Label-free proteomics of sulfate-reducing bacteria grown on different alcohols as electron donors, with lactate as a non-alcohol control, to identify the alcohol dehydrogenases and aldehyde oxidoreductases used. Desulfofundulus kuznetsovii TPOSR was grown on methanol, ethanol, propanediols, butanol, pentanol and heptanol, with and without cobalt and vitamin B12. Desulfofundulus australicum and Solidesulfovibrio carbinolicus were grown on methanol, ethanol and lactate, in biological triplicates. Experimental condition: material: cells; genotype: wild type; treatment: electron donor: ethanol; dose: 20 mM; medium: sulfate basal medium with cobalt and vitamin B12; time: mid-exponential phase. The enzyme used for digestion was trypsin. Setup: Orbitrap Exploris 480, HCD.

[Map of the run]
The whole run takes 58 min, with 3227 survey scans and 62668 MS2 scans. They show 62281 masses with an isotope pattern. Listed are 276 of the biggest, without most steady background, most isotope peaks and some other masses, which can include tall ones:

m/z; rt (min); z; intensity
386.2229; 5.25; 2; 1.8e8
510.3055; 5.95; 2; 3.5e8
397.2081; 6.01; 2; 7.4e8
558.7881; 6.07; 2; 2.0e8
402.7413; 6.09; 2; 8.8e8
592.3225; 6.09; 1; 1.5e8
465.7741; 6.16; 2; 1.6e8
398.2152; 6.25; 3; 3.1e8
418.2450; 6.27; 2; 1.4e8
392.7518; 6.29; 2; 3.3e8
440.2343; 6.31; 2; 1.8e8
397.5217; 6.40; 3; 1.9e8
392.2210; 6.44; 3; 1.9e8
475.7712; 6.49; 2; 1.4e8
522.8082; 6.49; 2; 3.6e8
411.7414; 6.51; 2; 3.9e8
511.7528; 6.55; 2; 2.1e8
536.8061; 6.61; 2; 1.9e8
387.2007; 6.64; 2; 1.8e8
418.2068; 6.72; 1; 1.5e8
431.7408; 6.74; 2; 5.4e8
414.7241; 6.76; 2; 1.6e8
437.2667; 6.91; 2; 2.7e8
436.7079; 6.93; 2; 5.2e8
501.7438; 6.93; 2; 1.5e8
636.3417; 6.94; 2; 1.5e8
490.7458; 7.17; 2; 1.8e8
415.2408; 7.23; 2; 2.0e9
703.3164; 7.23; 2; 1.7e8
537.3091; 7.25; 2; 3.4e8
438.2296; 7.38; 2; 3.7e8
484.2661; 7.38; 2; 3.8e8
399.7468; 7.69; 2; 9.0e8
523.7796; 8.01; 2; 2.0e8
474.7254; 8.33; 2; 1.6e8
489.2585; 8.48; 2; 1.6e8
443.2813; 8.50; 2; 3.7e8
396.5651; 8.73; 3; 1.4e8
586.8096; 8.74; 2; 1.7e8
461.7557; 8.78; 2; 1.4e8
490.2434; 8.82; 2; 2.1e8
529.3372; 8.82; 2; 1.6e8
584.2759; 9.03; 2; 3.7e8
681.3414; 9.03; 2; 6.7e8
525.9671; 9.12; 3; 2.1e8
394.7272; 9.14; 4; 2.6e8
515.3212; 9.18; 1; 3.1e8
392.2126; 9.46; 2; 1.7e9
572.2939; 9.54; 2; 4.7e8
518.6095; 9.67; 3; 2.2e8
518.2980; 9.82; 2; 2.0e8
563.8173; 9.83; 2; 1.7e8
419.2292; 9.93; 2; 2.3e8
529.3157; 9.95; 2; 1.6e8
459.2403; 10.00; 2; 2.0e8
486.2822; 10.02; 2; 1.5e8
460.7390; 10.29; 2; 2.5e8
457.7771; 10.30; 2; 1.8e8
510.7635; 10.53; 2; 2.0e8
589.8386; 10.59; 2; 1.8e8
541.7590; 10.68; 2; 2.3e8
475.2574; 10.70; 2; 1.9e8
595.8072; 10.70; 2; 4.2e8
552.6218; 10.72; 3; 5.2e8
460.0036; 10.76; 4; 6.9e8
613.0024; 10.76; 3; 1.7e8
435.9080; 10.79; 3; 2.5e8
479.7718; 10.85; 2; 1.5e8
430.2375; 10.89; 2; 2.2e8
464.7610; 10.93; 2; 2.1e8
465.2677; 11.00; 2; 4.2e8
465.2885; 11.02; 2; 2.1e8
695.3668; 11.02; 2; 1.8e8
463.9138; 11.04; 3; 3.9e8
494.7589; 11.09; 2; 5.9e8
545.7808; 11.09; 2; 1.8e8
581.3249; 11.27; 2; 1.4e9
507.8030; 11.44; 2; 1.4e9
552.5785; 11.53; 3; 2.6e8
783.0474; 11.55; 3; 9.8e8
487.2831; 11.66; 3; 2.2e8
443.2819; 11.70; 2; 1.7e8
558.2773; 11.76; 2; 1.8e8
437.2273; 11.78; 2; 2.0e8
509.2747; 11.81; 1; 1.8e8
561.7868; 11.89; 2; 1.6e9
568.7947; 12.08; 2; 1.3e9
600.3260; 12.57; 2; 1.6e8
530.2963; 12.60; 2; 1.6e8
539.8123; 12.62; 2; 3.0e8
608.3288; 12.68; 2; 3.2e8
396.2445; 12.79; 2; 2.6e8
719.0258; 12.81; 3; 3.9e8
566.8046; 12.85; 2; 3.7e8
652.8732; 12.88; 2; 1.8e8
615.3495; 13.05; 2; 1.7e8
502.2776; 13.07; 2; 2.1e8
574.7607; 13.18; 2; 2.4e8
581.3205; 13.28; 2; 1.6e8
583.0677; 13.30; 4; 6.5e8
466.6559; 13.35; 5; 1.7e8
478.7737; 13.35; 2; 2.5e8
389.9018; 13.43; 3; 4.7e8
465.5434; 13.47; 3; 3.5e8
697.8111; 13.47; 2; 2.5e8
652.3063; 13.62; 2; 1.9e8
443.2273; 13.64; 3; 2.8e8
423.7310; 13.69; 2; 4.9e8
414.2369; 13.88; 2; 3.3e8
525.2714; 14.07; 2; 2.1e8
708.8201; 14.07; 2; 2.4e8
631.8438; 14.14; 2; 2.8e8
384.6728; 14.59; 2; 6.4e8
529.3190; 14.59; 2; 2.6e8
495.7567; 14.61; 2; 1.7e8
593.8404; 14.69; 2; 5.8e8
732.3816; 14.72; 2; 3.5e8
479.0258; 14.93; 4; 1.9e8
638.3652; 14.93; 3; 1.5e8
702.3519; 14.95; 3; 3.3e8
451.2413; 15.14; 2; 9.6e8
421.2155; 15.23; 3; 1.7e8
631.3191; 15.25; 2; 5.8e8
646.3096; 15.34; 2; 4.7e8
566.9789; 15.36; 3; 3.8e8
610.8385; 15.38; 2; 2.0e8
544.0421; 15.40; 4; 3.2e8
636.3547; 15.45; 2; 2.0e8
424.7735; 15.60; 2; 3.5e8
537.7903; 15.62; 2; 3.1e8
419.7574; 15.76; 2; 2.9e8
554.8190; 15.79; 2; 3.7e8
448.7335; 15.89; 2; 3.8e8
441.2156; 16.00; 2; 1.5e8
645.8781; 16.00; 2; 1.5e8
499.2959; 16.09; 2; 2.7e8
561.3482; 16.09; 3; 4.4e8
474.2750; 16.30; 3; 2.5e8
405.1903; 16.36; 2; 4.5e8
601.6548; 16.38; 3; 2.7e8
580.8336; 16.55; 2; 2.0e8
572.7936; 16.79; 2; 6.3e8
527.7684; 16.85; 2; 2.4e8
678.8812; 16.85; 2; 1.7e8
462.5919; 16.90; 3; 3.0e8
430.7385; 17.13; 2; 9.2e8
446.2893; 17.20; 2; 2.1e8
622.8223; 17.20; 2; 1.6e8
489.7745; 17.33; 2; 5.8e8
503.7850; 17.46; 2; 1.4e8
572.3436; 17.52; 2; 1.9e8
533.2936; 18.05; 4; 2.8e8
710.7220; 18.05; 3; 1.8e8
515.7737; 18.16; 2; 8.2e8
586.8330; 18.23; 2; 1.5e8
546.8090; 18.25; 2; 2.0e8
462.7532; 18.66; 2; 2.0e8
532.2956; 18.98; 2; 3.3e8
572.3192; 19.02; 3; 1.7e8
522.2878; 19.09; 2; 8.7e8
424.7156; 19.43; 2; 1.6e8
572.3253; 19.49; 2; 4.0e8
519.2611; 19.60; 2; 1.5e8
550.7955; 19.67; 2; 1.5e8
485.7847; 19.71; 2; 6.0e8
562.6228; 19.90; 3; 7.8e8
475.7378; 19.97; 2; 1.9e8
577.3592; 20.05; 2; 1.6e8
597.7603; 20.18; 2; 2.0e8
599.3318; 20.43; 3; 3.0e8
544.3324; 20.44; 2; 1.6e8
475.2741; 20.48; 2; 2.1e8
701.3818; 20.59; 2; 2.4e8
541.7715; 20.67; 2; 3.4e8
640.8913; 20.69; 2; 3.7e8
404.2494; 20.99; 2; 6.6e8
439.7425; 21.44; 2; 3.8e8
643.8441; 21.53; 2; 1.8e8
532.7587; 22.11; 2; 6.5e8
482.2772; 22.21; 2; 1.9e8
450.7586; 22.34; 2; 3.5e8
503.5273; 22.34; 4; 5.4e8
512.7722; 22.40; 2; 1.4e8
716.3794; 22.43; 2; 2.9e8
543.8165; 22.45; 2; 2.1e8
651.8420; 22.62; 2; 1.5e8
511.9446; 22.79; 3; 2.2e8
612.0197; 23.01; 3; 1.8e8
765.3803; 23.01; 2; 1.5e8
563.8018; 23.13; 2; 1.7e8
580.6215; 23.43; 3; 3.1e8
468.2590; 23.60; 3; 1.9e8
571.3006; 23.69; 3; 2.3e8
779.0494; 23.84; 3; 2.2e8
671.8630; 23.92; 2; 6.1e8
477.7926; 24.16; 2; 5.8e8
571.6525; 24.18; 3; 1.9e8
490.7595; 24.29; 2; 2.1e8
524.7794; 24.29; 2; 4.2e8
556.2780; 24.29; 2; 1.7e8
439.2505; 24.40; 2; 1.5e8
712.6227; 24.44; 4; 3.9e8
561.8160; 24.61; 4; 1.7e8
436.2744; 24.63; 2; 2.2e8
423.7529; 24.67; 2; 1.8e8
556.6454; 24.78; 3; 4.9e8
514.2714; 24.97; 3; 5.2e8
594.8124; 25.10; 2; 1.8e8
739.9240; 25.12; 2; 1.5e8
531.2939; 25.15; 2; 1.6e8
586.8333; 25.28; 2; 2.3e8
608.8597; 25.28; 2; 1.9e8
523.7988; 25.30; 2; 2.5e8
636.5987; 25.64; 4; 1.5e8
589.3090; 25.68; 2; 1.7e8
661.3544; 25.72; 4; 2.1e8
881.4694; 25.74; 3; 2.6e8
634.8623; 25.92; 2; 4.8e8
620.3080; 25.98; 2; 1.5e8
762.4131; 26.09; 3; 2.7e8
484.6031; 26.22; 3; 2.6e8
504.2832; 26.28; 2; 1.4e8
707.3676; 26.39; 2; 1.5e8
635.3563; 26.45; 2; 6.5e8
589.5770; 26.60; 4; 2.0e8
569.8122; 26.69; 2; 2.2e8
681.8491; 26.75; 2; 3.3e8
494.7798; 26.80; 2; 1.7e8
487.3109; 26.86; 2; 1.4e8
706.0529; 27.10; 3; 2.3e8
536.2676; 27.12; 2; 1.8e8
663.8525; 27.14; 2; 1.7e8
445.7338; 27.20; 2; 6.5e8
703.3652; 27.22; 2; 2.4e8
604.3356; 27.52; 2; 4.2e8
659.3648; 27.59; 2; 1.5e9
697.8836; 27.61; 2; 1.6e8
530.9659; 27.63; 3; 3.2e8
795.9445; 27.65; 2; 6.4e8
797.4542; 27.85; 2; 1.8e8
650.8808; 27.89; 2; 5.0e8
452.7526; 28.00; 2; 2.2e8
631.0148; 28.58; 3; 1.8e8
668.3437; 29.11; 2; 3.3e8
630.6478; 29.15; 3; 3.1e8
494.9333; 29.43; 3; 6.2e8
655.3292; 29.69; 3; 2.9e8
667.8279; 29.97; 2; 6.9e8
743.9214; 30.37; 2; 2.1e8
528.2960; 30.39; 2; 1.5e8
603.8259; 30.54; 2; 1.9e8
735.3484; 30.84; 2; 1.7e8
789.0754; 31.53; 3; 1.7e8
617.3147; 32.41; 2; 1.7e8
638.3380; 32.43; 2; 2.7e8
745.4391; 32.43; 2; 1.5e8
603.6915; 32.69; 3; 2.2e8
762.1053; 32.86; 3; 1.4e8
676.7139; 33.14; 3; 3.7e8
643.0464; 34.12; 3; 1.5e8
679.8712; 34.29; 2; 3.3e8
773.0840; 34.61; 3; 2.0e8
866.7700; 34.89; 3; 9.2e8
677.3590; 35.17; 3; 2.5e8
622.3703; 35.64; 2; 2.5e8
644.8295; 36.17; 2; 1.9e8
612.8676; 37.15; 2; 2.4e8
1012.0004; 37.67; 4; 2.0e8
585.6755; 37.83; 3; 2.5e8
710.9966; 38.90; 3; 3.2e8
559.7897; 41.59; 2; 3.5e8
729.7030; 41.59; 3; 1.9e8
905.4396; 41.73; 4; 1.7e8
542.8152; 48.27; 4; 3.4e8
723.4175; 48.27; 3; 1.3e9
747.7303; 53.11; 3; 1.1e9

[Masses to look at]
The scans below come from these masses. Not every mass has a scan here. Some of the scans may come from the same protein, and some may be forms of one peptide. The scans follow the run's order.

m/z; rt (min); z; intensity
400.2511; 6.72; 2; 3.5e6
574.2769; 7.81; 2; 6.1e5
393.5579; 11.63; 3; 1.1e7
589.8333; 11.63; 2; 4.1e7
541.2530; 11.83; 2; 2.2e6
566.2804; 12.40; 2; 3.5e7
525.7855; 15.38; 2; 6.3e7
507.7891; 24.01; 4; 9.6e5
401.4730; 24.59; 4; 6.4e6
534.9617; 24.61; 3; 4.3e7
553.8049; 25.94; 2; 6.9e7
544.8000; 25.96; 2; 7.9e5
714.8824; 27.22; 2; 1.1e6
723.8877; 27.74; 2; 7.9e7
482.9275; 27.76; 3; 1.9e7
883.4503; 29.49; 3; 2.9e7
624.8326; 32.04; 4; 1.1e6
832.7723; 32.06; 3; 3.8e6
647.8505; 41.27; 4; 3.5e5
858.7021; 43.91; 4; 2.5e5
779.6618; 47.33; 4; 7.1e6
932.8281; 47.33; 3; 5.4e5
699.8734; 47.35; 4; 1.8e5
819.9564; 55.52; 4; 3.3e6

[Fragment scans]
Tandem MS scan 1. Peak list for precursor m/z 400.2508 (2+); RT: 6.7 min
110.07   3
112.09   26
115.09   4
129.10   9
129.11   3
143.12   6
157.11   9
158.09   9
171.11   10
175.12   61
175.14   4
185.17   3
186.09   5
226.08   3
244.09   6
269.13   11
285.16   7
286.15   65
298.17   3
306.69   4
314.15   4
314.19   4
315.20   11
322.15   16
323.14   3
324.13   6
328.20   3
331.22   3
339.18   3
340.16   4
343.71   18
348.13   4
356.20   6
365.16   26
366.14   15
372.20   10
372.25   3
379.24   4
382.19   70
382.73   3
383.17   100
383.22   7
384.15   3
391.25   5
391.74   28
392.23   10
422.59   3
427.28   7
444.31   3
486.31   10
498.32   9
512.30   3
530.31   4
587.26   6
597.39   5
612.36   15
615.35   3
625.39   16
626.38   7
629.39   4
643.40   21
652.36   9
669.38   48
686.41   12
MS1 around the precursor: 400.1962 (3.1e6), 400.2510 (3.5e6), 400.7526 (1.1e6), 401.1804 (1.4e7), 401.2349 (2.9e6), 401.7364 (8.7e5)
Assignment: LGNALRR
Probability correct: 0.85
Not ruled out: other - 0.15
From: DNA-directed RNA polymerase subunit alpha (rpoA, A0A4P6HMG9, Solidesulfovibrio carbinolicus)
Explained peaks:
112.09  imm. R-NH3
129.11  imm. R
143.12  a2
157.11  y1-H2O
158.09  y1-NH3
171.11  b2
175.12  y1
285.16  b3
306.69  y5-NH3^2
314.19  y2-NH3
315.20  y5^2
328.20  a4
331.22  y2
343.71  y6^2
356.20  b4
391.25  precursor-H2O^2
391.74  precursor-NH3^2
427.28  y3-NH3
444.31  y3
498.32  y4-NH3
597.39  a6
612.36  y5-NH3
625.39  b6
629.39  y5
669.38  y6-NH3
686.41  y6

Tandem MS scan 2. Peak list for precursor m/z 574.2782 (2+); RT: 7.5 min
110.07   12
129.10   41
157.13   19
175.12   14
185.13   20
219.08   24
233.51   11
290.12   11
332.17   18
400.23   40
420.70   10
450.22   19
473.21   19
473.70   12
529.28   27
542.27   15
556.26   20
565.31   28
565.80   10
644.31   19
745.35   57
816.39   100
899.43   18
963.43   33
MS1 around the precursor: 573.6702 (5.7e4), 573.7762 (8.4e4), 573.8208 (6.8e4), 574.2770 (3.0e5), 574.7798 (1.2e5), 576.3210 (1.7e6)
Assignment: LAM(+15.99)ATDEPQR
Probability correct: 0.99
From: DNA-directed RNA polymerase subunit alpha (rpoA, A0A4P6HMG9, Solidesulfovibrio carbinolicus)
Explained peaks:
157.13  a2
175.12  y1
185.13  b2
219.08  int. AM(+15.99)
332.17  b3
400.23  y3
473.21  y8-H2O^2
473.70  y8-NH3^2
529.28  y4
644.31  y5
745.35  y6
816.39  y7
899.43  y8-CH4SO
963.43  y8

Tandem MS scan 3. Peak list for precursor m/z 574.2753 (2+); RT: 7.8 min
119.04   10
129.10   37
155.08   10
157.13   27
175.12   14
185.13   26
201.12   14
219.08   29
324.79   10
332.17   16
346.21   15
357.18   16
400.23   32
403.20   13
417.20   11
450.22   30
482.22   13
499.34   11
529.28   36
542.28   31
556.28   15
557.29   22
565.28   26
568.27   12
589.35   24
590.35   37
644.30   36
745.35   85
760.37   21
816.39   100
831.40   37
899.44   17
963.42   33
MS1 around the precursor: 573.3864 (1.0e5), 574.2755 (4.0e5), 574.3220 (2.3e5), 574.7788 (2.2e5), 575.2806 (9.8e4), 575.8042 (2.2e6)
The same precursor as scan 2 and at about the same time. Recurring here: that scan's b3, y1, y3, y4, y5, y6, y7 and y8.
Assignment: LAM(+15.99)ATDEPQR
Probability correct: 0.99
From: DNA-directed RNA polymerase subunit alpha (rpoA, A0A4P6HMG9, Solidesulfovibrio carbinolicus)
Explained peaks:
157.13  a2
175.12  y1
185.13  b2
219.08  int. AM(+15.99)
332.17  b3
400.23  y3
403.20  b4
450.22  y8-CH4SO^2
482.22  y8^2
529.28  y4
644.30  y5
745.35  y6
816.39  y7
963.42  y8

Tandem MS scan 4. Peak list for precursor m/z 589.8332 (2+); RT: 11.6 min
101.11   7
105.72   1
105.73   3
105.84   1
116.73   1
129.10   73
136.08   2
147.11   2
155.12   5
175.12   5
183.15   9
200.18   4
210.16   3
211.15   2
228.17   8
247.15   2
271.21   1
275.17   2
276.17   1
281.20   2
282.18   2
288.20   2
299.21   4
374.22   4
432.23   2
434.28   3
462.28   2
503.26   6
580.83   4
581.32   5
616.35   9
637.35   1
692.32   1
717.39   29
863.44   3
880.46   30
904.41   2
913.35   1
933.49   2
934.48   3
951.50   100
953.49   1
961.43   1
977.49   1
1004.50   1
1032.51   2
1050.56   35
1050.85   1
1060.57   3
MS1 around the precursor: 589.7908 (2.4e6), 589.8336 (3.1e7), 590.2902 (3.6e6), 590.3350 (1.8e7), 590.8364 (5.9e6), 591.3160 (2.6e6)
Assignment: KVAYTIEQAR
Probability correct: 0.99
From: DNA-directed RNA polymerase subunit alpha (rpoA, A0A4P6HMG9, Solidesulfovibrio carbinolicus)
Explained peaks:
101.11  a1
136.08  imm. Y
175.12  y1
200.18  a2
210.16  b2-H2O
211.15  b2-NH3
228.17  b2
271.21  a3
281.20  b3-H2O
282.18  b3-NH3
299.21  b3
374.22  y3
434.28  a4
462.28  b4
503.26  y4
580.83  precursor-H2O^2
581.32  precursor-NH3^2
616.35  y5
717.39  y6
880.46  y7
933.49  y8-H2O
951.50  y8
1050.56  y9

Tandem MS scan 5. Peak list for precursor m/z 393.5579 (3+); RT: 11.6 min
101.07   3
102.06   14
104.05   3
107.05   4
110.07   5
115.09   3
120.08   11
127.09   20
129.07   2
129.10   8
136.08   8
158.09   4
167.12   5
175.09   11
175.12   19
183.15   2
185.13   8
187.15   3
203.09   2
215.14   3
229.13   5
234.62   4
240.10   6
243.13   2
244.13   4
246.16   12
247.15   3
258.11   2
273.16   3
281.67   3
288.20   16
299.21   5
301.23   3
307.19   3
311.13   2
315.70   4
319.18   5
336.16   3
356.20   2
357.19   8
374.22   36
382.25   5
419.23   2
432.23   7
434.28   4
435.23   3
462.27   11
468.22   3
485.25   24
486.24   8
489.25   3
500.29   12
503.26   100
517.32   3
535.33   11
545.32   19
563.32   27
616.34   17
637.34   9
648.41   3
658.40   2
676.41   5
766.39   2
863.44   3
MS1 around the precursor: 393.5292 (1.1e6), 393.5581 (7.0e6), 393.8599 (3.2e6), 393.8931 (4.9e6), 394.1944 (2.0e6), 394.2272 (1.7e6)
The same neutral mass as scan 4, at another charge and at about the same time. Shared peaks include scan 4's b3, b4, y1, y3, y4 and y5.
Assignment: KVAYTIEQAR
Probability correct: 0.99
From: DNA-directed RNA polymerase subunit alpha (rpoA, A0A4P6HMG9, Solidesulfovibrio carbinolicus)
Explained peaks:
101.07  imm. Q
102.06  imm. E
136.08  imm. Y
158.09  y1-NH3
175.12  y1
187.15  int. TI-CO
215.14  int. TI
229.13  y2-NH3
240.10  int. EQ-H2O
243.13  int. IE
246.16  y2
258.11  int. EQ
273.16  b5-H2O^2
299.21  b3
336.16  int. AYT
356.20  y3-H2O
357.19  y3-NH3
374.22  y3
434.28  a4
435.23  int. VAYT
462.27  b4
485.25  y4-H2O
503.26  y4
535.33  a5
563.32  b5
616.34  y5
648.41  a6
658.40  b6-H2O
676.41  b6
Probable second peptide in the scan: AMNPEHPDLR [z=3] - b2 203.09, y2 288.20, y4 500.29, y5 637.34, y6 766.39, y7 863.44

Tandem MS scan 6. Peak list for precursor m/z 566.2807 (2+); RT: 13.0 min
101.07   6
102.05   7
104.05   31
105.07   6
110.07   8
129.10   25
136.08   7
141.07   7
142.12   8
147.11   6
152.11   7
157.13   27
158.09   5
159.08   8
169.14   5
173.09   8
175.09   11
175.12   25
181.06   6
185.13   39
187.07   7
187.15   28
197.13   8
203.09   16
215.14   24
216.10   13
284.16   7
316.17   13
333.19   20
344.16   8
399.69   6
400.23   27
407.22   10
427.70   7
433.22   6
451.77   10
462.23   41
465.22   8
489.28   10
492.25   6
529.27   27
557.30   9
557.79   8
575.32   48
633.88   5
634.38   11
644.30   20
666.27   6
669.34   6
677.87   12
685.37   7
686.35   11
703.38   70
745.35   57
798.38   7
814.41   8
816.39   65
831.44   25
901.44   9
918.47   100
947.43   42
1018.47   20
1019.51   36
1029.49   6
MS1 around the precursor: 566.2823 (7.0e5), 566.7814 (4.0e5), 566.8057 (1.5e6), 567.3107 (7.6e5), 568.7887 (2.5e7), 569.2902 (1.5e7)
Against scan 3, the neutral mass is about 15.99 Da lighter. The peaks in common include that scan's b2, y1, y3, y4, y5, y6 and y7. Moved by the same mass: scan 3's b3 to 316.17, y8 to 947.43.
Assignment: LAMATDEPQR
Probability correct: 0.99
From: DNA-directed RNA polymerase subunit alpha (rpoA, A0A4P6HMG9, Solidesulfovibrio carbinolicus)
Explained peaks:
101.07  imm. Q
102.05  imm. E
104.05  imm. M
157.13  a2
158.09  y1-NH3
175.12  y1
185.13  b2
316.17  b3
399.69  y7-H2O^2
400.23  y3
465.22  y8-H2O^2
529.27  y4
644.30  y5
745.35  y6
798.38  y7-H2O
816.39  y7
947.43  y8
1018.47  y9
Probable second peptide in the scan: LTSQQIESAR [z=2] - b2 215.14, y3 333.19, y4 462.23, y5 575.32, y6 703.38, y7 831.44, y8 918.47, y9 1019.51

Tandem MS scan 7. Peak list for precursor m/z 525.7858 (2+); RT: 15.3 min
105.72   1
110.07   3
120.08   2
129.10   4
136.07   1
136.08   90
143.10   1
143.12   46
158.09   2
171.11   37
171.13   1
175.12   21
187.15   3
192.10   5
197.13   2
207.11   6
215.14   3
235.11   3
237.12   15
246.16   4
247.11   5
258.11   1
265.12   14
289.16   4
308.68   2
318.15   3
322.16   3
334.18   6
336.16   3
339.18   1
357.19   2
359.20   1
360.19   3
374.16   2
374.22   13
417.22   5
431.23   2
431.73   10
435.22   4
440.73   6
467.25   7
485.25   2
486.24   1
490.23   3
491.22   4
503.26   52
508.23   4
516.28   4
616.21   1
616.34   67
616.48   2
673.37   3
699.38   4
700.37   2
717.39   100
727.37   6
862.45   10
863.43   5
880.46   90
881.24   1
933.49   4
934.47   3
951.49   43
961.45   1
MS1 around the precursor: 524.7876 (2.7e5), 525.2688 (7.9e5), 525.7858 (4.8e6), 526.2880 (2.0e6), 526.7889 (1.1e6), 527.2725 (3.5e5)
Compared with scan 4, this peptide measures about 128.09 Da lighter. Shared peaks include scan 4's y1, y3, y4, y5, y6, y7 and y8. Moved by the same mass: that scan's b3 to 171.11 (b2 here), b4 to 334.18 (b3 here).
Assignment: VAYTIEQAR
Probability correct: 0.99
From: DNA-directed RNA polymerase subunit alpha (rpoA, A0A4P6HMG9, Solidesulfovibrio carbinolicus)
Explained peaks:
136.08  imm. Y
143.12  a2
158.09  y1-NH3
171.11  b2
175.12  y1
187.15  int. TI-CO
197.13  int. TI-H2O
207.11  int. AY-CO
215.14  int. TI
235.11  int. AY
237.12  int. YT-CO
246.16  y2
247.11  int. YT-H2O
258.11  int. EQ
265.12  int. YT
308.68  y5^2
318.15  int. AYT-H2O
334.18  b3
336.16  int. AYT
357.19  y3-NH3
359.20  y6^2
374.22  y3
417.22  b4-H2O
431.73  y7-H2O^2
435.22  b4
440.73  y7^2
467.25  y8-H2O^2
485.25  y4-H2O
503.26  y4
616.34  y5
699.38  y6-H2O
700.37  y6-NH3
717.39  y6
862.45  y7-H2O
863.43  y7-NH3
880.46  y7
933.49  y8-H2O
934.47  y8-NH3
951.49  y8

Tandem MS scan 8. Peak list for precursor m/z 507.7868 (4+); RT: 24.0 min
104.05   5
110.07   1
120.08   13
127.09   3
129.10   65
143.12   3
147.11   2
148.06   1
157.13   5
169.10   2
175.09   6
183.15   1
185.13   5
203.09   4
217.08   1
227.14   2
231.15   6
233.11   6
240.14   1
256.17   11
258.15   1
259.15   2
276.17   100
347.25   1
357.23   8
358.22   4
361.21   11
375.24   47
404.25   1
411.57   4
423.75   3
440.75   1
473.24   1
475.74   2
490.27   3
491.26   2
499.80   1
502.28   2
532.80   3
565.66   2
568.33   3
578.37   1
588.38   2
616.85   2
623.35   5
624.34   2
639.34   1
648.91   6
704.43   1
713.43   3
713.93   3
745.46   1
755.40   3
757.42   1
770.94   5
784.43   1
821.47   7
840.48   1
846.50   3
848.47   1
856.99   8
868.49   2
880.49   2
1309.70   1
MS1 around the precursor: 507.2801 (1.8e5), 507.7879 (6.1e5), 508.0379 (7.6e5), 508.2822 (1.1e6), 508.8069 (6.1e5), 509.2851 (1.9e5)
Assignment: LAMATDEPQRLTLLAKEK
Probability correct: 0.90
From: DNA-directed RNA polymerase subunit alpha (rpoA, A0A4P6HMG9, Solidesulfovibrio carbinolicus)
Explained peaks:
104.05  imm. M
129.10  y1-H2O
147.11  y1
157.13  a2
185.13  b2
258.15  y2-H2O
404.25  y3
588.38  y5
648.91  y11^2
704.43  y12-H2O^2
713.43  y12^2
713.93  y12^2+i
770.94  y13^2
821.47  y14^2
848.47  y15-NH3^2
856.99  y15^2
868.49  b16-NH3^2

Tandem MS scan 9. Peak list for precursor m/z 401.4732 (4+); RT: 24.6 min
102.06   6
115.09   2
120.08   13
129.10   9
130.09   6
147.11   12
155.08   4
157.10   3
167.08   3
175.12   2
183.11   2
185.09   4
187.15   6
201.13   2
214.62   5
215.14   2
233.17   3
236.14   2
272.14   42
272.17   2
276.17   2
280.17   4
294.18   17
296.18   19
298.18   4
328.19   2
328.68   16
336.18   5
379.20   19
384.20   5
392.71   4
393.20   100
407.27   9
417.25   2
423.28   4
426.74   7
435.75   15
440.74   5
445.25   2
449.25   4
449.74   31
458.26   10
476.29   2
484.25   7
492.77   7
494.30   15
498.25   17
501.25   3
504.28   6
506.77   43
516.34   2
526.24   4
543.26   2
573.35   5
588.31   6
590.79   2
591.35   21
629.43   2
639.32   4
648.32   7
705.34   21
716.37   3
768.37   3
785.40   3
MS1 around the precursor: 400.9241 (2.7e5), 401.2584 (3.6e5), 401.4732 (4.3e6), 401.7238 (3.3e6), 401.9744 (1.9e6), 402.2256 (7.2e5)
Assignment: RRDDIELNPSLFK
Probability correct: 0.99
From: DNA-directed RNA polymerase subunit alpha (rpoA, A0A4P6HMG9, Solidesulfovibrio carbinolicus)
Explained peaks:
102.06  imm. E
120.08  imm. F
129.10  y1-H2O
130.09  y1-NH3
147.11  y1
157.10  int. PS-CO
167.08  int. PS-H2O
183.11  int. SL-H2O
185.09  int. PS
201.13  int. SL
214.62  b3^2
272.14  b4^2
276.17  y2-H2O
280.17  int. PSL-H2O
294.18  y2
296.18  y5^2
298.18  int. PSL
328.68  b5^2
384.20  b6-H2O^2
393.20  b6^2
407.27  y3
440.74  b7-H2O^2
445.25  int. PSLF
449.74  b7^2
476.29  y4-H2O
494.30  y4
498.25  b8-NH3^2
506.77  b8^2
526.24  b4-NH3
543.26  b4
573.35  y5-H2O
591.35  y5
639.32  b5-NH3
768.37  b6-NH3
785.40  b6

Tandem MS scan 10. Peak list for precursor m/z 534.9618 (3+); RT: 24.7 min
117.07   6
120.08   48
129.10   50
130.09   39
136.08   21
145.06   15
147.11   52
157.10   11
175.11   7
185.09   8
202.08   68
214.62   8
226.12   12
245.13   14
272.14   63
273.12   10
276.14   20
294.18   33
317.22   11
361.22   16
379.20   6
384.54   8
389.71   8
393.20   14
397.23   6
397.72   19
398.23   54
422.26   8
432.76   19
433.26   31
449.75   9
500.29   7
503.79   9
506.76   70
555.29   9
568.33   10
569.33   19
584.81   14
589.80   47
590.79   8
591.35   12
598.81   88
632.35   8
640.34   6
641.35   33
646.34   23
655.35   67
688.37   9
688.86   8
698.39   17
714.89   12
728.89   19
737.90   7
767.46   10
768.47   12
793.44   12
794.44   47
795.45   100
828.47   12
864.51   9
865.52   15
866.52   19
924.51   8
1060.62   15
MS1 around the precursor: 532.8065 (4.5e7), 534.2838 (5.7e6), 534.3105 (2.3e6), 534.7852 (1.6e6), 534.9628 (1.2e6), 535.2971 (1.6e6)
The same neutral mass as scan 9, in a different charge state and at about the same time. The peaks in common include that scan's b3^2, b4^2, b6^2, b7^2, b8^2, y1, y2 and y5.
Assignment: RRDDIELNPSLFK
Probability correct: 0.99
From: DNA-directed RNA polymerase subunit alpha (rpoA, A0A4P6HMG9, Solidesulfovibrio carbinolicus)
Explained peaks:
120.08  imm. F
129.10  y1-H2O
130.09  y1-NH3
147.11  y1
157.10  int. PS-CO
185.09  int. PS
214.62  b3^2
272.14  b4^2
294.18  y2
393.20  b6^2
449.75  b7^2
506.76  b8^2
555.29  b9^2
589.80  b10-H2O^2
591.35  y5
598.81  b10^2
646.34  b11-H2O^2
655.35  b11^2
688.37  y6-NH3
714.89  y12-H2O^2
728.89  b12^2
1060.62  y9

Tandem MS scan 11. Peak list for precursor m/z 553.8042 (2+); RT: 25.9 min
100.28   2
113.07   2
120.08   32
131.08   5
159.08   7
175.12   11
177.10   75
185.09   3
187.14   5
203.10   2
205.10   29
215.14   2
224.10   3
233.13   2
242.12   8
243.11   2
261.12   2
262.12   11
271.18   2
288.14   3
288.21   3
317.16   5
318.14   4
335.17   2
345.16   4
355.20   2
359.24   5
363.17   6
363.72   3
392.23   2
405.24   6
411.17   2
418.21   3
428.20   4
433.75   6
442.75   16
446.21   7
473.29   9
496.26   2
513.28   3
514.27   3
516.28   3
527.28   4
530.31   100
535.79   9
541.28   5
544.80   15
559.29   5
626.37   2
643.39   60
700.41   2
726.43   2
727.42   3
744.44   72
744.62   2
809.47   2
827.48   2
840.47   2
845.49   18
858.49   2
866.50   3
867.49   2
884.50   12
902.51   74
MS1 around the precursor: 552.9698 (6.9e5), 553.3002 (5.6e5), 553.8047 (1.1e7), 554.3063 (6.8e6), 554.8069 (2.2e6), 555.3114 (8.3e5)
Assignment: GFGTTLGNALR
Probability correct: 0.99
From: DNA-directed RNA polymerase subunit alpha (rpoA, A0A4P6HMG9, Solidesulfovibrio carbinolicus)
Explained peaks:
120.08  imm. F
131.08  int. GT-CO
159.08  int. GT
175.12  y1
177.10  a2
185.09  int. TT-H2O
187.14  int. TL-CO
203.10  int. TT
205.10  b2
215.14  int. TL
243.11  int. GNA
262.12  b3
271.18  y2-NH3
288.21  y2
335.17  a4
345.16  b4-H2O
359.24  y3
363.17  b4
363.72  y7-H2O^2
442.75  y9-H2O^2
446.21  b5-H2O
473.29  y4
513.28  y5-NH3
516.28  y10-H2O^2
530.31  y5
544.80  precursor-H2O^2
559.29  b6-H2O
626.37  y6-NH3
643.39  y6
726.43  y7-H2O
727.42  y7-NH3
744.44  y7
827.48  y8-H2O
845.49  y8
884.50  y9-H2O
902.51  y9

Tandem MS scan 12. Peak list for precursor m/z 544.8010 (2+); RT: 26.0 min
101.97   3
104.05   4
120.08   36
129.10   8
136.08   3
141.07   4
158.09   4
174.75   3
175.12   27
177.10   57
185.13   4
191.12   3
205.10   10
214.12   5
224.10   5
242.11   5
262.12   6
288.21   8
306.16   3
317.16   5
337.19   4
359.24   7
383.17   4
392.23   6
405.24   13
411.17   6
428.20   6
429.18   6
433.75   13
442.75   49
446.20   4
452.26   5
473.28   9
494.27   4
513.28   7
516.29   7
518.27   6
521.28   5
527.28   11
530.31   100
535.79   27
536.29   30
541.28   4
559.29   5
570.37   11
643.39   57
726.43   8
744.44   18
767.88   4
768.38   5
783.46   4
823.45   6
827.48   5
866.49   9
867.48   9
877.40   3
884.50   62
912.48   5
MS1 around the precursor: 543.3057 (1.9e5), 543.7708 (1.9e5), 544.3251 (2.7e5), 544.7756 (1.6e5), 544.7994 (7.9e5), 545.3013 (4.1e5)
Against scan 11, this peptide measures about 18.01 Da lighter. Shared peaks include scan 11's b3, y1, y2, y3, y4, y5, y6 and y7. Shifted by that mass: that scan's y8 to 827.48, y9 to 884.50.
Assignment: GFGT(-18.01)TLGNALR
Probability correct: 0.85
Not ruled out: other - 0.15
From: DNA-directed RNA polymerase subunit alpha (rpoA, A0A4P6HMG9, Solidesulfovibrio carbinolicus)
Explained peaks:
120.08  imm. F
141.07  int. GT(-18.01)
158.09  y1-NH3
175.12  y1
177.10  a2
185.13  int. AL
205.10  b2
224.10  int. GT(-18.01)T-H2O
242.11  int. GT(-18.01)T
262.12  b3
288.21  y2
359.24  y3
405.24  y8-H2O^2
428.20  b5-H2O
433.75  y9-H2O^2
442.75  y9^2
446.20  b5
473.28  y4
513.28  y5-NH3
516.29  y10^2
530.31  y5
535.79  precursor-H2O^2
536.29  precursor-NH3^2
541.28  b6-H2O
559.29  b6
643.39  y6
726.43  y7-H2O
744.44  y7
827.48  y8
866.49  y9-H2O
867.48  y9-NH3
884.50  y9

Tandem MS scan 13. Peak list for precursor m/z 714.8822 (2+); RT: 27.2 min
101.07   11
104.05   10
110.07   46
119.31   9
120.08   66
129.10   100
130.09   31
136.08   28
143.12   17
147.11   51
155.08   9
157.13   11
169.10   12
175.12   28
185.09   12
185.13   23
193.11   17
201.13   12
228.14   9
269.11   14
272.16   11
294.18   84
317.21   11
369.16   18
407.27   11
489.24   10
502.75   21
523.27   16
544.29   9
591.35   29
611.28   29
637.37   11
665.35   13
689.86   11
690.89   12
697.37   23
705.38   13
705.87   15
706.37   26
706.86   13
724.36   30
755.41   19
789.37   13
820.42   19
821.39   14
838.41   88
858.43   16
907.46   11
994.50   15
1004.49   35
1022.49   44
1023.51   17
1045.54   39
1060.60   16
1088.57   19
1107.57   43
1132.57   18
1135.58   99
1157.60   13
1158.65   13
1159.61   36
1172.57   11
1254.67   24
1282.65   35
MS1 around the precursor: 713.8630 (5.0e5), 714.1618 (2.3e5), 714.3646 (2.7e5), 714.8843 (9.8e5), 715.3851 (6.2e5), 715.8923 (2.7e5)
Assignment: RDD(-18.01)IELNPSLFK
Probability correct: 0.45
Not ruled out: RD(-18.01)DIELNPSLFK - 0.45
Too few site-determining ions to place the modification firmly.
From: DNA-directed RNA polymerase subunit alpha (rpoA, A0A4P6HMG9, Solidesulfovibrio carbinolicus)
Explained peaks (first sequence):
120.08  imm. F
129.10  y1-H2O
130.09  y1-NH3
147.11  y1
185.09  int. PS
201.13  int. SL
228.14  int. LN
294.18  y2
369.16  b3
407.27  y3
502.75  b9-H2O^2
591.35  y5
611.28  b5
705.87  precursor-H2O^2
706.37  precursor-NH3^2
724.36  b6
821.39  b7-NH3
838.41  b7
994.50  a9
1004.49  b9-H2O
1022.49  b9
1060.60  y9
1135.58  b10
1157.60  y10
1282.65  b11

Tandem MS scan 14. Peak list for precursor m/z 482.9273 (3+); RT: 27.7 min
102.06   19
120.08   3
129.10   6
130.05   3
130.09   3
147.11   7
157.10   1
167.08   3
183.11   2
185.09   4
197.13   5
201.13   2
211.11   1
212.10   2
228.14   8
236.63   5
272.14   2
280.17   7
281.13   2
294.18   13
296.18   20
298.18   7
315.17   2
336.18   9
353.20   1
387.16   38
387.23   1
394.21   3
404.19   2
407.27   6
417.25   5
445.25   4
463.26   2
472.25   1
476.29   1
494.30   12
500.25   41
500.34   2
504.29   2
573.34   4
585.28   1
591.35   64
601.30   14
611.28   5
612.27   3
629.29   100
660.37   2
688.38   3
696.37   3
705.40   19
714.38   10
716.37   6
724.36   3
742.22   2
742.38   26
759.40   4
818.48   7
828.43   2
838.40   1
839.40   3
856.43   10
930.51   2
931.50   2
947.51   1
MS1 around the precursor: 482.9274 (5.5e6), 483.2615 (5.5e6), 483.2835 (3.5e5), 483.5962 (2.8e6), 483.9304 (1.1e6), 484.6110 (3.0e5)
Against scan 10, this peptide measures about 156.10 Da lighter. Shared peaks include scan 10's y1, y2 and y5.
Assignment: RDDIELNPSLFK
Probability correct: 0.99
From: DNA-directed RNA polymerase subunit alpha (rpoA, A0A4P6HMG9, Solidesulfovibrio carbinolicus)
Explained peaks:
102.06  imm. E
120.08  imm. F
129.10  y1-H2O
130.09  y1-NH3
147.11  y1
157.10  int. PS-CO
167.08  int. PS-H2O
183.11  int. SL-H2O
185.09  int. PS
201.13  int. SL
212.10  int. NP
228.14  int. LN
272.14  b2
280.17  int. PSL-H2O
294.18  y2
296.18  y5^2
298.18  int. PSL
353.20  y6^2
387.16  b3
407.27  y3
445.25  int. PSLF
472.25  a4
476.29  y4-H2O
494.30  y4
500.25  b4
573.34  y5-H2O
591.35  y5
601.30  a5
611.28  b5-H2O
629.29  b5
688.38  y6-NH3
705.40  y6
714.38  a6
724.36  b6-H2O
742.38  b6
818.48  y7
828.43  a7
838.40  b7-H2O
839.40  b7-NH3
856.43  b7

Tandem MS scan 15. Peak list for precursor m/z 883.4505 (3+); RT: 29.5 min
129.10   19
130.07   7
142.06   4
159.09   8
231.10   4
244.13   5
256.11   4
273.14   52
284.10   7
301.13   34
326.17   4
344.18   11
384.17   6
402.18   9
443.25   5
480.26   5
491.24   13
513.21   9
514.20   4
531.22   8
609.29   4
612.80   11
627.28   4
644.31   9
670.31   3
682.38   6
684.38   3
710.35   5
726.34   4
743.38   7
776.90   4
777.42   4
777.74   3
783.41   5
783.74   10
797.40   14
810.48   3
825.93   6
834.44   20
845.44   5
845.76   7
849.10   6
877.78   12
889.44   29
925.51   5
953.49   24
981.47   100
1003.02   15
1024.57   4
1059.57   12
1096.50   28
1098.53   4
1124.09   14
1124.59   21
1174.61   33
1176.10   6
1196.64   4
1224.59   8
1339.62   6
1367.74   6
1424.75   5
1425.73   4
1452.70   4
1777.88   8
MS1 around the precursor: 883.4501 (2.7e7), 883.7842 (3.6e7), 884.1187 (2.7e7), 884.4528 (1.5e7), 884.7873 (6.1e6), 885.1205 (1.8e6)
Assignment: NWTELVKPEVLDKDPSSTETFGR
Probability correct: 0.99
From: DNA-directed RNA polymerase subunit alpha (rpoA, A0A4P6HMG9, Solidesulfovibrio carbinolicus)
Explained peaks:
159.09  imm. W
231.10  int. TE
244.13  int. DK
273.14  a2
284.10  b2-NH3
301.13  b2
326.17  int. PEV
344.18  int. TEL
384.17  b3-H2O
402.18  b3
443.25  int. TELV
480.26  y4
491.24  y9^2
513.21  b4-H2O
514.20  b4-NH3
531.22  b4
609.29  y5
612.80  y11^2
627.28  b5-NH3
644.31  b5
670.31  y12^2
682.38  int. PEVLDK
710.35  y6
726.34  b6-NH3
743.38  b6
783.41  y21^3
783.74  y21^3+i
825.93  b14-NH3^2
834.44  b14^2
845.44  y22^3
877.78  precursor-NH3^3
889.44  y16^2
953.49  y17^2
981.47  y9
1003.02  y18^2
1059.57  y19^2
1096.50  y10
1124.09  y20^2
1124.59  y20^2+i
1174.61  y21^2
1196.64  b10
1224.59  y11
1339.62  y12
1424.75  b12
1452.70  y13
1777.88  y16

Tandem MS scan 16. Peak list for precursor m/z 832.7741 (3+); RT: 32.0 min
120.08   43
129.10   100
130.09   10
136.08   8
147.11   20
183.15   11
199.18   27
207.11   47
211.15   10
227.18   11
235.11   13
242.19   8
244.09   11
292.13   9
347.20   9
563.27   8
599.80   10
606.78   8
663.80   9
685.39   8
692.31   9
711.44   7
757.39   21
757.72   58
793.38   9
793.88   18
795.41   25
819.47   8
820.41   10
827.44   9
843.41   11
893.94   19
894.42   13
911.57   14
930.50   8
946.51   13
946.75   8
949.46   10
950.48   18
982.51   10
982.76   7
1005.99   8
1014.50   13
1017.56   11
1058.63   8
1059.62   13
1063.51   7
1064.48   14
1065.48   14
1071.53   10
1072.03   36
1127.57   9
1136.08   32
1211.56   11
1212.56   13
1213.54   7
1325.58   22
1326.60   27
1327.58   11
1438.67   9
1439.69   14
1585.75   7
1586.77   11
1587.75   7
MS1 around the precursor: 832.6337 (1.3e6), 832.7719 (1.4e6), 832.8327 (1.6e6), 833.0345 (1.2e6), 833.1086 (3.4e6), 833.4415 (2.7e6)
Assignment: ILKDQLTVFINFDEKESEAEK
Probability correct: 0.99
From: DNA-directed RNA polymerase subunit alpha (rpoA, A0A4P6HMG9, Solidesulfovibrio carbinolicus)
Explained peaks:
120.08  imm. F
129.10  y1-H2O
130.09  y1-NH3
147.11  y1
199.18  a2
227.18  b2
347.20  y3
563.27  y5
692.31  y6
711.44  b6
793.38  y13^2
820.41  y7
911.57  b8
949.46  y8
1058.63  b9
1064.48  y9
1065.48  y9+i
1071.53  y18^2
1211.56  y10
1212.56  y10+i
1325.58  y11
1438.67  y12
1585.75  y13

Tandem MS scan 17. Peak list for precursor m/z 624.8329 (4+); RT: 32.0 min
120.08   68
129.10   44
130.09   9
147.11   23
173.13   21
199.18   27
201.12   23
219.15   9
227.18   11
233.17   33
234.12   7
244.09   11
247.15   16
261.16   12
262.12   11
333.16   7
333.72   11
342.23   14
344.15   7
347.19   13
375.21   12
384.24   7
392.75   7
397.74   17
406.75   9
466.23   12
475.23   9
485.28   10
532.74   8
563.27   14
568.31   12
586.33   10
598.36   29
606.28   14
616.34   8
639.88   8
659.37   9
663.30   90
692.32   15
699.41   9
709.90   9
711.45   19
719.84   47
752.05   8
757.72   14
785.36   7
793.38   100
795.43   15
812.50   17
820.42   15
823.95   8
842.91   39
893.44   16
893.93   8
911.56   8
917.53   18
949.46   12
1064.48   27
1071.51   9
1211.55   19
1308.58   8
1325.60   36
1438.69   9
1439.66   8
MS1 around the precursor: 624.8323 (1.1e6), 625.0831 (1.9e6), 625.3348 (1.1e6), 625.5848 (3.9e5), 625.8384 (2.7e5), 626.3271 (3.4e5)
The same neutral mass as scan 16, in a different charge state and at about the same time. The peaks in common include that scan's y7, y8, y9, y10, y11, y12, y13^2 and y18^2.
Assignment: ILKDQLTVFINFDEKESEAEK
Probability correct: 0.99
From: DNA-directed RNA polymerase subunit alpha (rpoA, A0A4P6HMG9, Solidesulfovibrio carbinolicus)
Explained peaks:
120.08  imm. F
129.10  y1-H2O
130.09  y1-NH3
147.11  y1
173.13  int. TV-CO
199.18  a2
201.12  int. TV
219.15  int. VF-CO
227.18  b2
233.17  int. FI-CO
234.12  int. NF-CO
244.09  int. DQ
247.15  int. VF
261.16  int. FI
262.12  int. NF
347.19  y3
375.21  int. FIN
397.74  b7-H2O^2
406.75  b7^2
466.23  y8-H2O^2
475.23  y8^2
485.28  int. LKDQ
532.74  y9^2
563.27  y5
598.36  b5
606.28  y10^2
663.30  y11^2
692.32  y6
711.45  b6
719.84  y12^2
793.38  y13^2
812.50  b7
820.42  y7
842.91  y14^2
893.44  y15^2
911.56  b8
949.46  y8
1064.48  y9
1071.51  y18^2
1211.55  y10
1308.58  y11-NH3
1325.60  y11
1438.69  y12

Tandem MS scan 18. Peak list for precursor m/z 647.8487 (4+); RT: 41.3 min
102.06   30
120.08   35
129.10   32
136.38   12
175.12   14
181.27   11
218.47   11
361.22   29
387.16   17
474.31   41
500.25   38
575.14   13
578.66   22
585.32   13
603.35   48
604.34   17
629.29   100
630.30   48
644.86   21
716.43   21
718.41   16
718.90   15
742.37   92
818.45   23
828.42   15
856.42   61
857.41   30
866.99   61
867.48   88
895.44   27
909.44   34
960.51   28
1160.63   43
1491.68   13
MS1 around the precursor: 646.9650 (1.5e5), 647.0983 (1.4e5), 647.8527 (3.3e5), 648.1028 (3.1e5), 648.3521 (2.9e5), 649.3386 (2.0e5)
Relative to scan 14, the neutral mass is about 1141.61 Da heavier. Recurring here: scan 14's b3, b4, b5, b6 and b7. Shifted by that mass, divided by the ion's charge: that scan's y5^2 to 866.99 (y15^2 here).
Assignment: RDDIELNPSLFKSIDELELSVR
Probability correct: 0.99
From: DNA-directed RNA polymerase subunit alpha (rpoA, A0A4P6HMG9, Solidesulfovibrio carbinolicus)
Explained peaks:
102.06  imm. E
120.08  imm. F
175.12  y1
361.22  y3
387.16  b3
474.31  y4
500.25  b4
603.35  y5
629.29  b5
644.86  y11^2
716.43  y6
718.41  y12^2
742.37  b6
818.45  y14^2
828.42  a7
856.42  b7
866.99  y15^2
867.48  y15^2+i
960.51  y8
1160.63  y10

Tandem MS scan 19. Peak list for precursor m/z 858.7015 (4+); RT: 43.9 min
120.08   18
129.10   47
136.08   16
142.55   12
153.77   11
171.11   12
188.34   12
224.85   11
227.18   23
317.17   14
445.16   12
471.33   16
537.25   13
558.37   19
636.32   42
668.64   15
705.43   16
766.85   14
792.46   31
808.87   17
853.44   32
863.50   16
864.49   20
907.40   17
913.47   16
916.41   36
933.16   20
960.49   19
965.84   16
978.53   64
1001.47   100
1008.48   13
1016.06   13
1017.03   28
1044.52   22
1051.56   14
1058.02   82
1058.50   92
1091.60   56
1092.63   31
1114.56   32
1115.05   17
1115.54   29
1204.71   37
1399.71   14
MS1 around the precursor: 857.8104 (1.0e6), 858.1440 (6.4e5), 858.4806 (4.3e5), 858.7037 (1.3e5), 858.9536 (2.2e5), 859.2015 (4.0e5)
Assignment: MGKGYVPADMHEGLESEIGLILLDASFSPVKK
Probability correct: 0.90
From: DNA-directed RNA polymerase subunit alpha (rpoA, A0A4P6HMG9, Solidesulfovibrio carbinolicus)
Explained peaks:
120.08  imm. F
129.10  y1-H2O
136.08  imm. Y
171.11  int. GL
227.18  int. LI
317.17  b3
471.33  y4
537.25  b5
558.37  y5
636.32  b6
705.43  y6
792.46  y7
863.50  y8
907.40  b17-H2O^2
916.41  b17^2
965.84  y27^3
978.53  y9
1001.47  b19^2
1058.02  b20^2
1091.60  y10
1114.56  b21^2
1204.71  y11

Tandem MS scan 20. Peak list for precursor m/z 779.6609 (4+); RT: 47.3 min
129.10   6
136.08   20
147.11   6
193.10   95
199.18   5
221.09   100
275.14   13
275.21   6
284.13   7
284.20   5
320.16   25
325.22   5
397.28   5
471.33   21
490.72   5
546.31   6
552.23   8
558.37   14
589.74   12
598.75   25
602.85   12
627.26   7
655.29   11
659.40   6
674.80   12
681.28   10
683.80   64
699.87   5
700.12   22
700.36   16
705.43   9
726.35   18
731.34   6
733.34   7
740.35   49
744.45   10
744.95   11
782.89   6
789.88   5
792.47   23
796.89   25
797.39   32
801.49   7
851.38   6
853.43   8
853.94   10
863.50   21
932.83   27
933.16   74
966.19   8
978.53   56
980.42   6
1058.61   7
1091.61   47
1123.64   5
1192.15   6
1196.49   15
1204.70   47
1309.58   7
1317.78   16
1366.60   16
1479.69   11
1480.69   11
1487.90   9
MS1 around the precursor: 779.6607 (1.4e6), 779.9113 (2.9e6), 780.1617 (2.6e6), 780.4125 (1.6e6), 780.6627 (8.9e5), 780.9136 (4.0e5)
Relative to scan 19, this peptide measures about 316.16 Da lighter. Recurring here: scan 19's y4, y5, y6, y7, y8, y9, y10 and y11. Moved by the same mass: that scan's b5 to 221.09 (b2 here), b6 to 320.16 (b3 here).
Assignment: GYVPADMHEGLESEIGLILLDASFSPVKK
Probability correct: 0.99
From: DNA-directed RNA polymerase subunit alpha (rpoA, A0A4P6HMG9, Solidesulfovibrio carbinolicus)
Explained peaks:
129.10  y1-H2O
136.08  imm. Y
147.11  y1
193.10  a2
221.09  b2
275.21  y2
284.13  int. PAD
284.20  int. IGL
320.16  b3
325.22  int. PVK
397.28  int. IGLI
471.33  y4
546.31  y10^2
552.23  int. PADMH
558.37  y5
602.85  y11^2
659.40  y12^2
681.28  int. PADMHE
699.87  y26^4
705.43  y6
744.45  y14^2
744.95  y14^2+i
792.47  y7
863.50  y8
932.83  y26^3
933.16  y26^3+i
978.53  y9
1058.61  y20^2
1091.61  y10
1204.70  y11
1317.78  y12
1487.90  y14

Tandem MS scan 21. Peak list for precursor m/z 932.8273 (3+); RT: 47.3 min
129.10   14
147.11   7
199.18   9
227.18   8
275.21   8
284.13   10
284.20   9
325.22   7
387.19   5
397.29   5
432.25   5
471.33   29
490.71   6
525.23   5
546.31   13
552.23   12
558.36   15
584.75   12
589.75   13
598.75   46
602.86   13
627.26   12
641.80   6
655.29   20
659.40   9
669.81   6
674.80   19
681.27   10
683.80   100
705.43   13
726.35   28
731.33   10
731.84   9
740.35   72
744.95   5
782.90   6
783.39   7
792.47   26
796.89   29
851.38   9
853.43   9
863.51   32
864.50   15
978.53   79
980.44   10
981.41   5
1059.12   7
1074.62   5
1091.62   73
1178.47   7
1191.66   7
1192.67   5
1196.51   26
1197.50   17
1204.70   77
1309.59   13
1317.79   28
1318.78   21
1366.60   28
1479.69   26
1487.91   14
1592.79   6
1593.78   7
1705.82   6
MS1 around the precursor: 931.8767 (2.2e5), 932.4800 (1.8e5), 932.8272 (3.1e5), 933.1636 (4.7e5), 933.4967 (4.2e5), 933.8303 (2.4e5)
Compared with scan 20, the neutral mass is about 319.15 Da lighter. The two peak together, so the shorter may have broken off the longer in the ion source. The peaks in common include scan 20's y9, y10, y10^2, y11, y11^2, y12, y12^2 and y14.
Assignment: PADMHEGLESEIGLILLDASFSPVKK
Probability correct: 0.99
From: DNA-directed RNA polymerase subunit alpha (rpoA, A0A4P6HMG9, Solidesulfovibrio carbinolicus)
Explained peaks:
129.10  y1-H2O
147.11  y1
199.18  int. LI-CO
227.18  int. LI
275.21  y2
284.13  b3
284.20  int. IGL
325.22  int. PVK
397.29  int. IGLI
432.25  y8^2
471.33  y4
490.71  b9^2
525.23  b10-H2O^2
546.31  y10^2
552.23  b5
558.36  y5
589.75  b11-H2O^2
598.75  b11^2
602.86  y11^2
655.29  b12^2
659.40  y12^2
674.80  b13-H2O^2
681.27  b6
683.80  b13^2
705.43  y6
731.33  b14-H2O^2
740.35  b14^2
792.47  y7
796.89  b15^2
851.38  b8
853.43  b16^2
863.51  y8
978.53  y9
1091.62  y10
1178.47  b11-H2O
1191.66  y22^2
1196.51  b11
1204.70  y11
1309.59  b12
1317.79  y12
1366.60  b13
1479.69  b14
1487.91  y14
1592.79  b15
1593.78  b15+i

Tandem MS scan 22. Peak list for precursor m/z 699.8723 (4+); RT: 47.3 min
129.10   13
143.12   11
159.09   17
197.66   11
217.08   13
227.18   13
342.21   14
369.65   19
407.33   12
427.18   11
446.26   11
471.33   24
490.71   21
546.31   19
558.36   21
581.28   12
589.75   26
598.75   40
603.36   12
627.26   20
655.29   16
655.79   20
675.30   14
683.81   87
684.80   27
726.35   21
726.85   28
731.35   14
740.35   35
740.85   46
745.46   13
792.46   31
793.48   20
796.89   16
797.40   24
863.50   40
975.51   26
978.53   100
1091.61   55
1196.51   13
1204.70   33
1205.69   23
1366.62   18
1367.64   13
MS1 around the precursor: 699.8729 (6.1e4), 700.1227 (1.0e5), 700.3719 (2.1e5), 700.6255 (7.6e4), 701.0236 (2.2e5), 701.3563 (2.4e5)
The same neutral mass as scan 21, at another charge and at about the same time. The peaks in common include that scan's y4, y5, y7, y8, y9, y10, y10^2 and y11.
Assignment: PADMHEGLESEIGLILLDASFSPVKK
Probability correct: 0.99
From: DNA-directed RNA polymerase subunit alpha (rpoA, A0A4P6HMG9, Solidesulfovibrio carbinolicus)
Explained peaks:
129.10  y1-H2O
217.08  int. ES
227.18  int. LI
342.21  int. LLD
369.65  b7^2
471.33  y4
490.71  b9^2
546.31  y10^2
558.36  y5
589.75  b11-H2O^2
598.75  b11^2
655.29  b12^2
655.79  b12^2+i
683.81  b13^2
731.35  b14-H2O^2
740.35  b14^2
740.85  b14^2+i
792.46  y7
796.89  b15^2
797.40  b15^2+i
863.50  y8
978.53  y9
1091.61  y10
1196.51  b11
1204.70  y11
1366.62  b13

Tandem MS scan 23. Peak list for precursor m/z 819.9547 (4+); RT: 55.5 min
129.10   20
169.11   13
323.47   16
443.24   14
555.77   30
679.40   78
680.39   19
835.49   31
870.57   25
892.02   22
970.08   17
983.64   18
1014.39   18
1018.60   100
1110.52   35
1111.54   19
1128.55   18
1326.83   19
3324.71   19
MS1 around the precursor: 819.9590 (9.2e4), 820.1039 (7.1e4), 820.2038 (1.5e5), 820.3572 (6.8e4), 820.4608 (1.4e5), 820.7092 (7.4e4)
Assignment: IEGVQHEFSTIPGVIEDVTEIILNLKQVR
Probability correct: 0.90
From: DNA-directed RNA polymerase subunit alpha (rpoA, A0A4P6HMG9, Solidesulfovibrio carbinolicus)
Explained peaks:
555.77  b10-H2O^2
679.40  y18^3
835.49  y14^2
870.57  y7
892.02  y15^2
970.08  y17^2
983.64  y8
1018.60  y18^2
1110.52  b10-H2O
1111.54  b10-NH3
1128.55  b10
1326.83  y11

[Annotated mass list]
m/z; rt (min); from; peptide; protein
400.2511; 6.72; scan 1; LGNALRR; rpoA
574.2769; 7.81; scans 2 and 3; LAM(+15.99)ATDEPQR; rpoA
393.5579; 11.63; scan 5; KVAYTIEQAR; rpoA
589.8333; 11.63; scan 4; KVAYTIEQAR; rpoA
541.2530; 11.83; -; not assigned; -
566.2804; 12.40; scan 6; LAMATDEPQR; rpoA
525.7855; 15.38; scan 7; VAYTIEQAR; rpoA
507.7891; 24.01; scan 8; LAMATDEPQRLTLLAKEK; rpoA
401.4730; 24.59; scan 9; RRDDIELNPSLFK; rpoA
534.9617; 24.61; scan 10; RRDDIELNPSLFK; rpoA
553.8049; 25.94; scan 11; GFGTTLGNALR; rpoA
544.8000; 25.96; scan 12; GFGT(-18.01)TLGNALR; rpoA
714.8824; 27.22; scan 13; RDD(-18.01)IELNPSLFK (site uncertain); rpoA
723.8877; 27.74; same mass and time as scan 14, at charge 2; RDDIELNPSLFK; rpoA
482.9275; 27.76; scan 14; RDDIELNPSLFK; rpoA
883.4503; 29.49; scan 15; NWTELVKPEVLDKDPSSTETFGR; rpoA
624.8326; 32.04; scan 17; ILKDQLTVFINFDEKESEAEK; rpoA
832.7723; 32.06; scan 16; ILKDQLTVFINFDEKESEAEK; rpoA
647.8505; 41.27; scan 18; RDDIELNPSLFKSIDELELSVR; rpoA
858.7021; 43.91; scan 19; MGKGYVPADMHEGLESEIGLILLDASFSPVKK; rpoA
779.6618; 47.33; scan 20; GYVPADMHEGLESEIGLILLDASFSPVKK; rpoA
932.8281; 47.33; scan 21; PADMHEGLESEIGLILLDASFSPVKK; rpoA
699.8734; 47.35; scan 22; PADMHEGLESEIGLILLDASFSPVKK; rpoA
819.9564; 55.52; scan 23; IEGVQHEFSTIPGVIEDVTEIILNLKQVR; rpoA

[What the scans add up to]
- Scans 1, 2, 3, 4, 5, 6, 7, 8, 9, 10, 11, 12, 13, 14, 15, 16, 17, 18, 19, 20, 21, 22 and 23: 15 peptides of DNA-directed RNA polymerase subunit alpha (rpoA, A0A4P6HMG9, Solidesulfovibrio carbinolicus). These scans cover residues 14-36, 45-56, 72-118, 158-198, 230-250 and 253-275 of its 347 residues.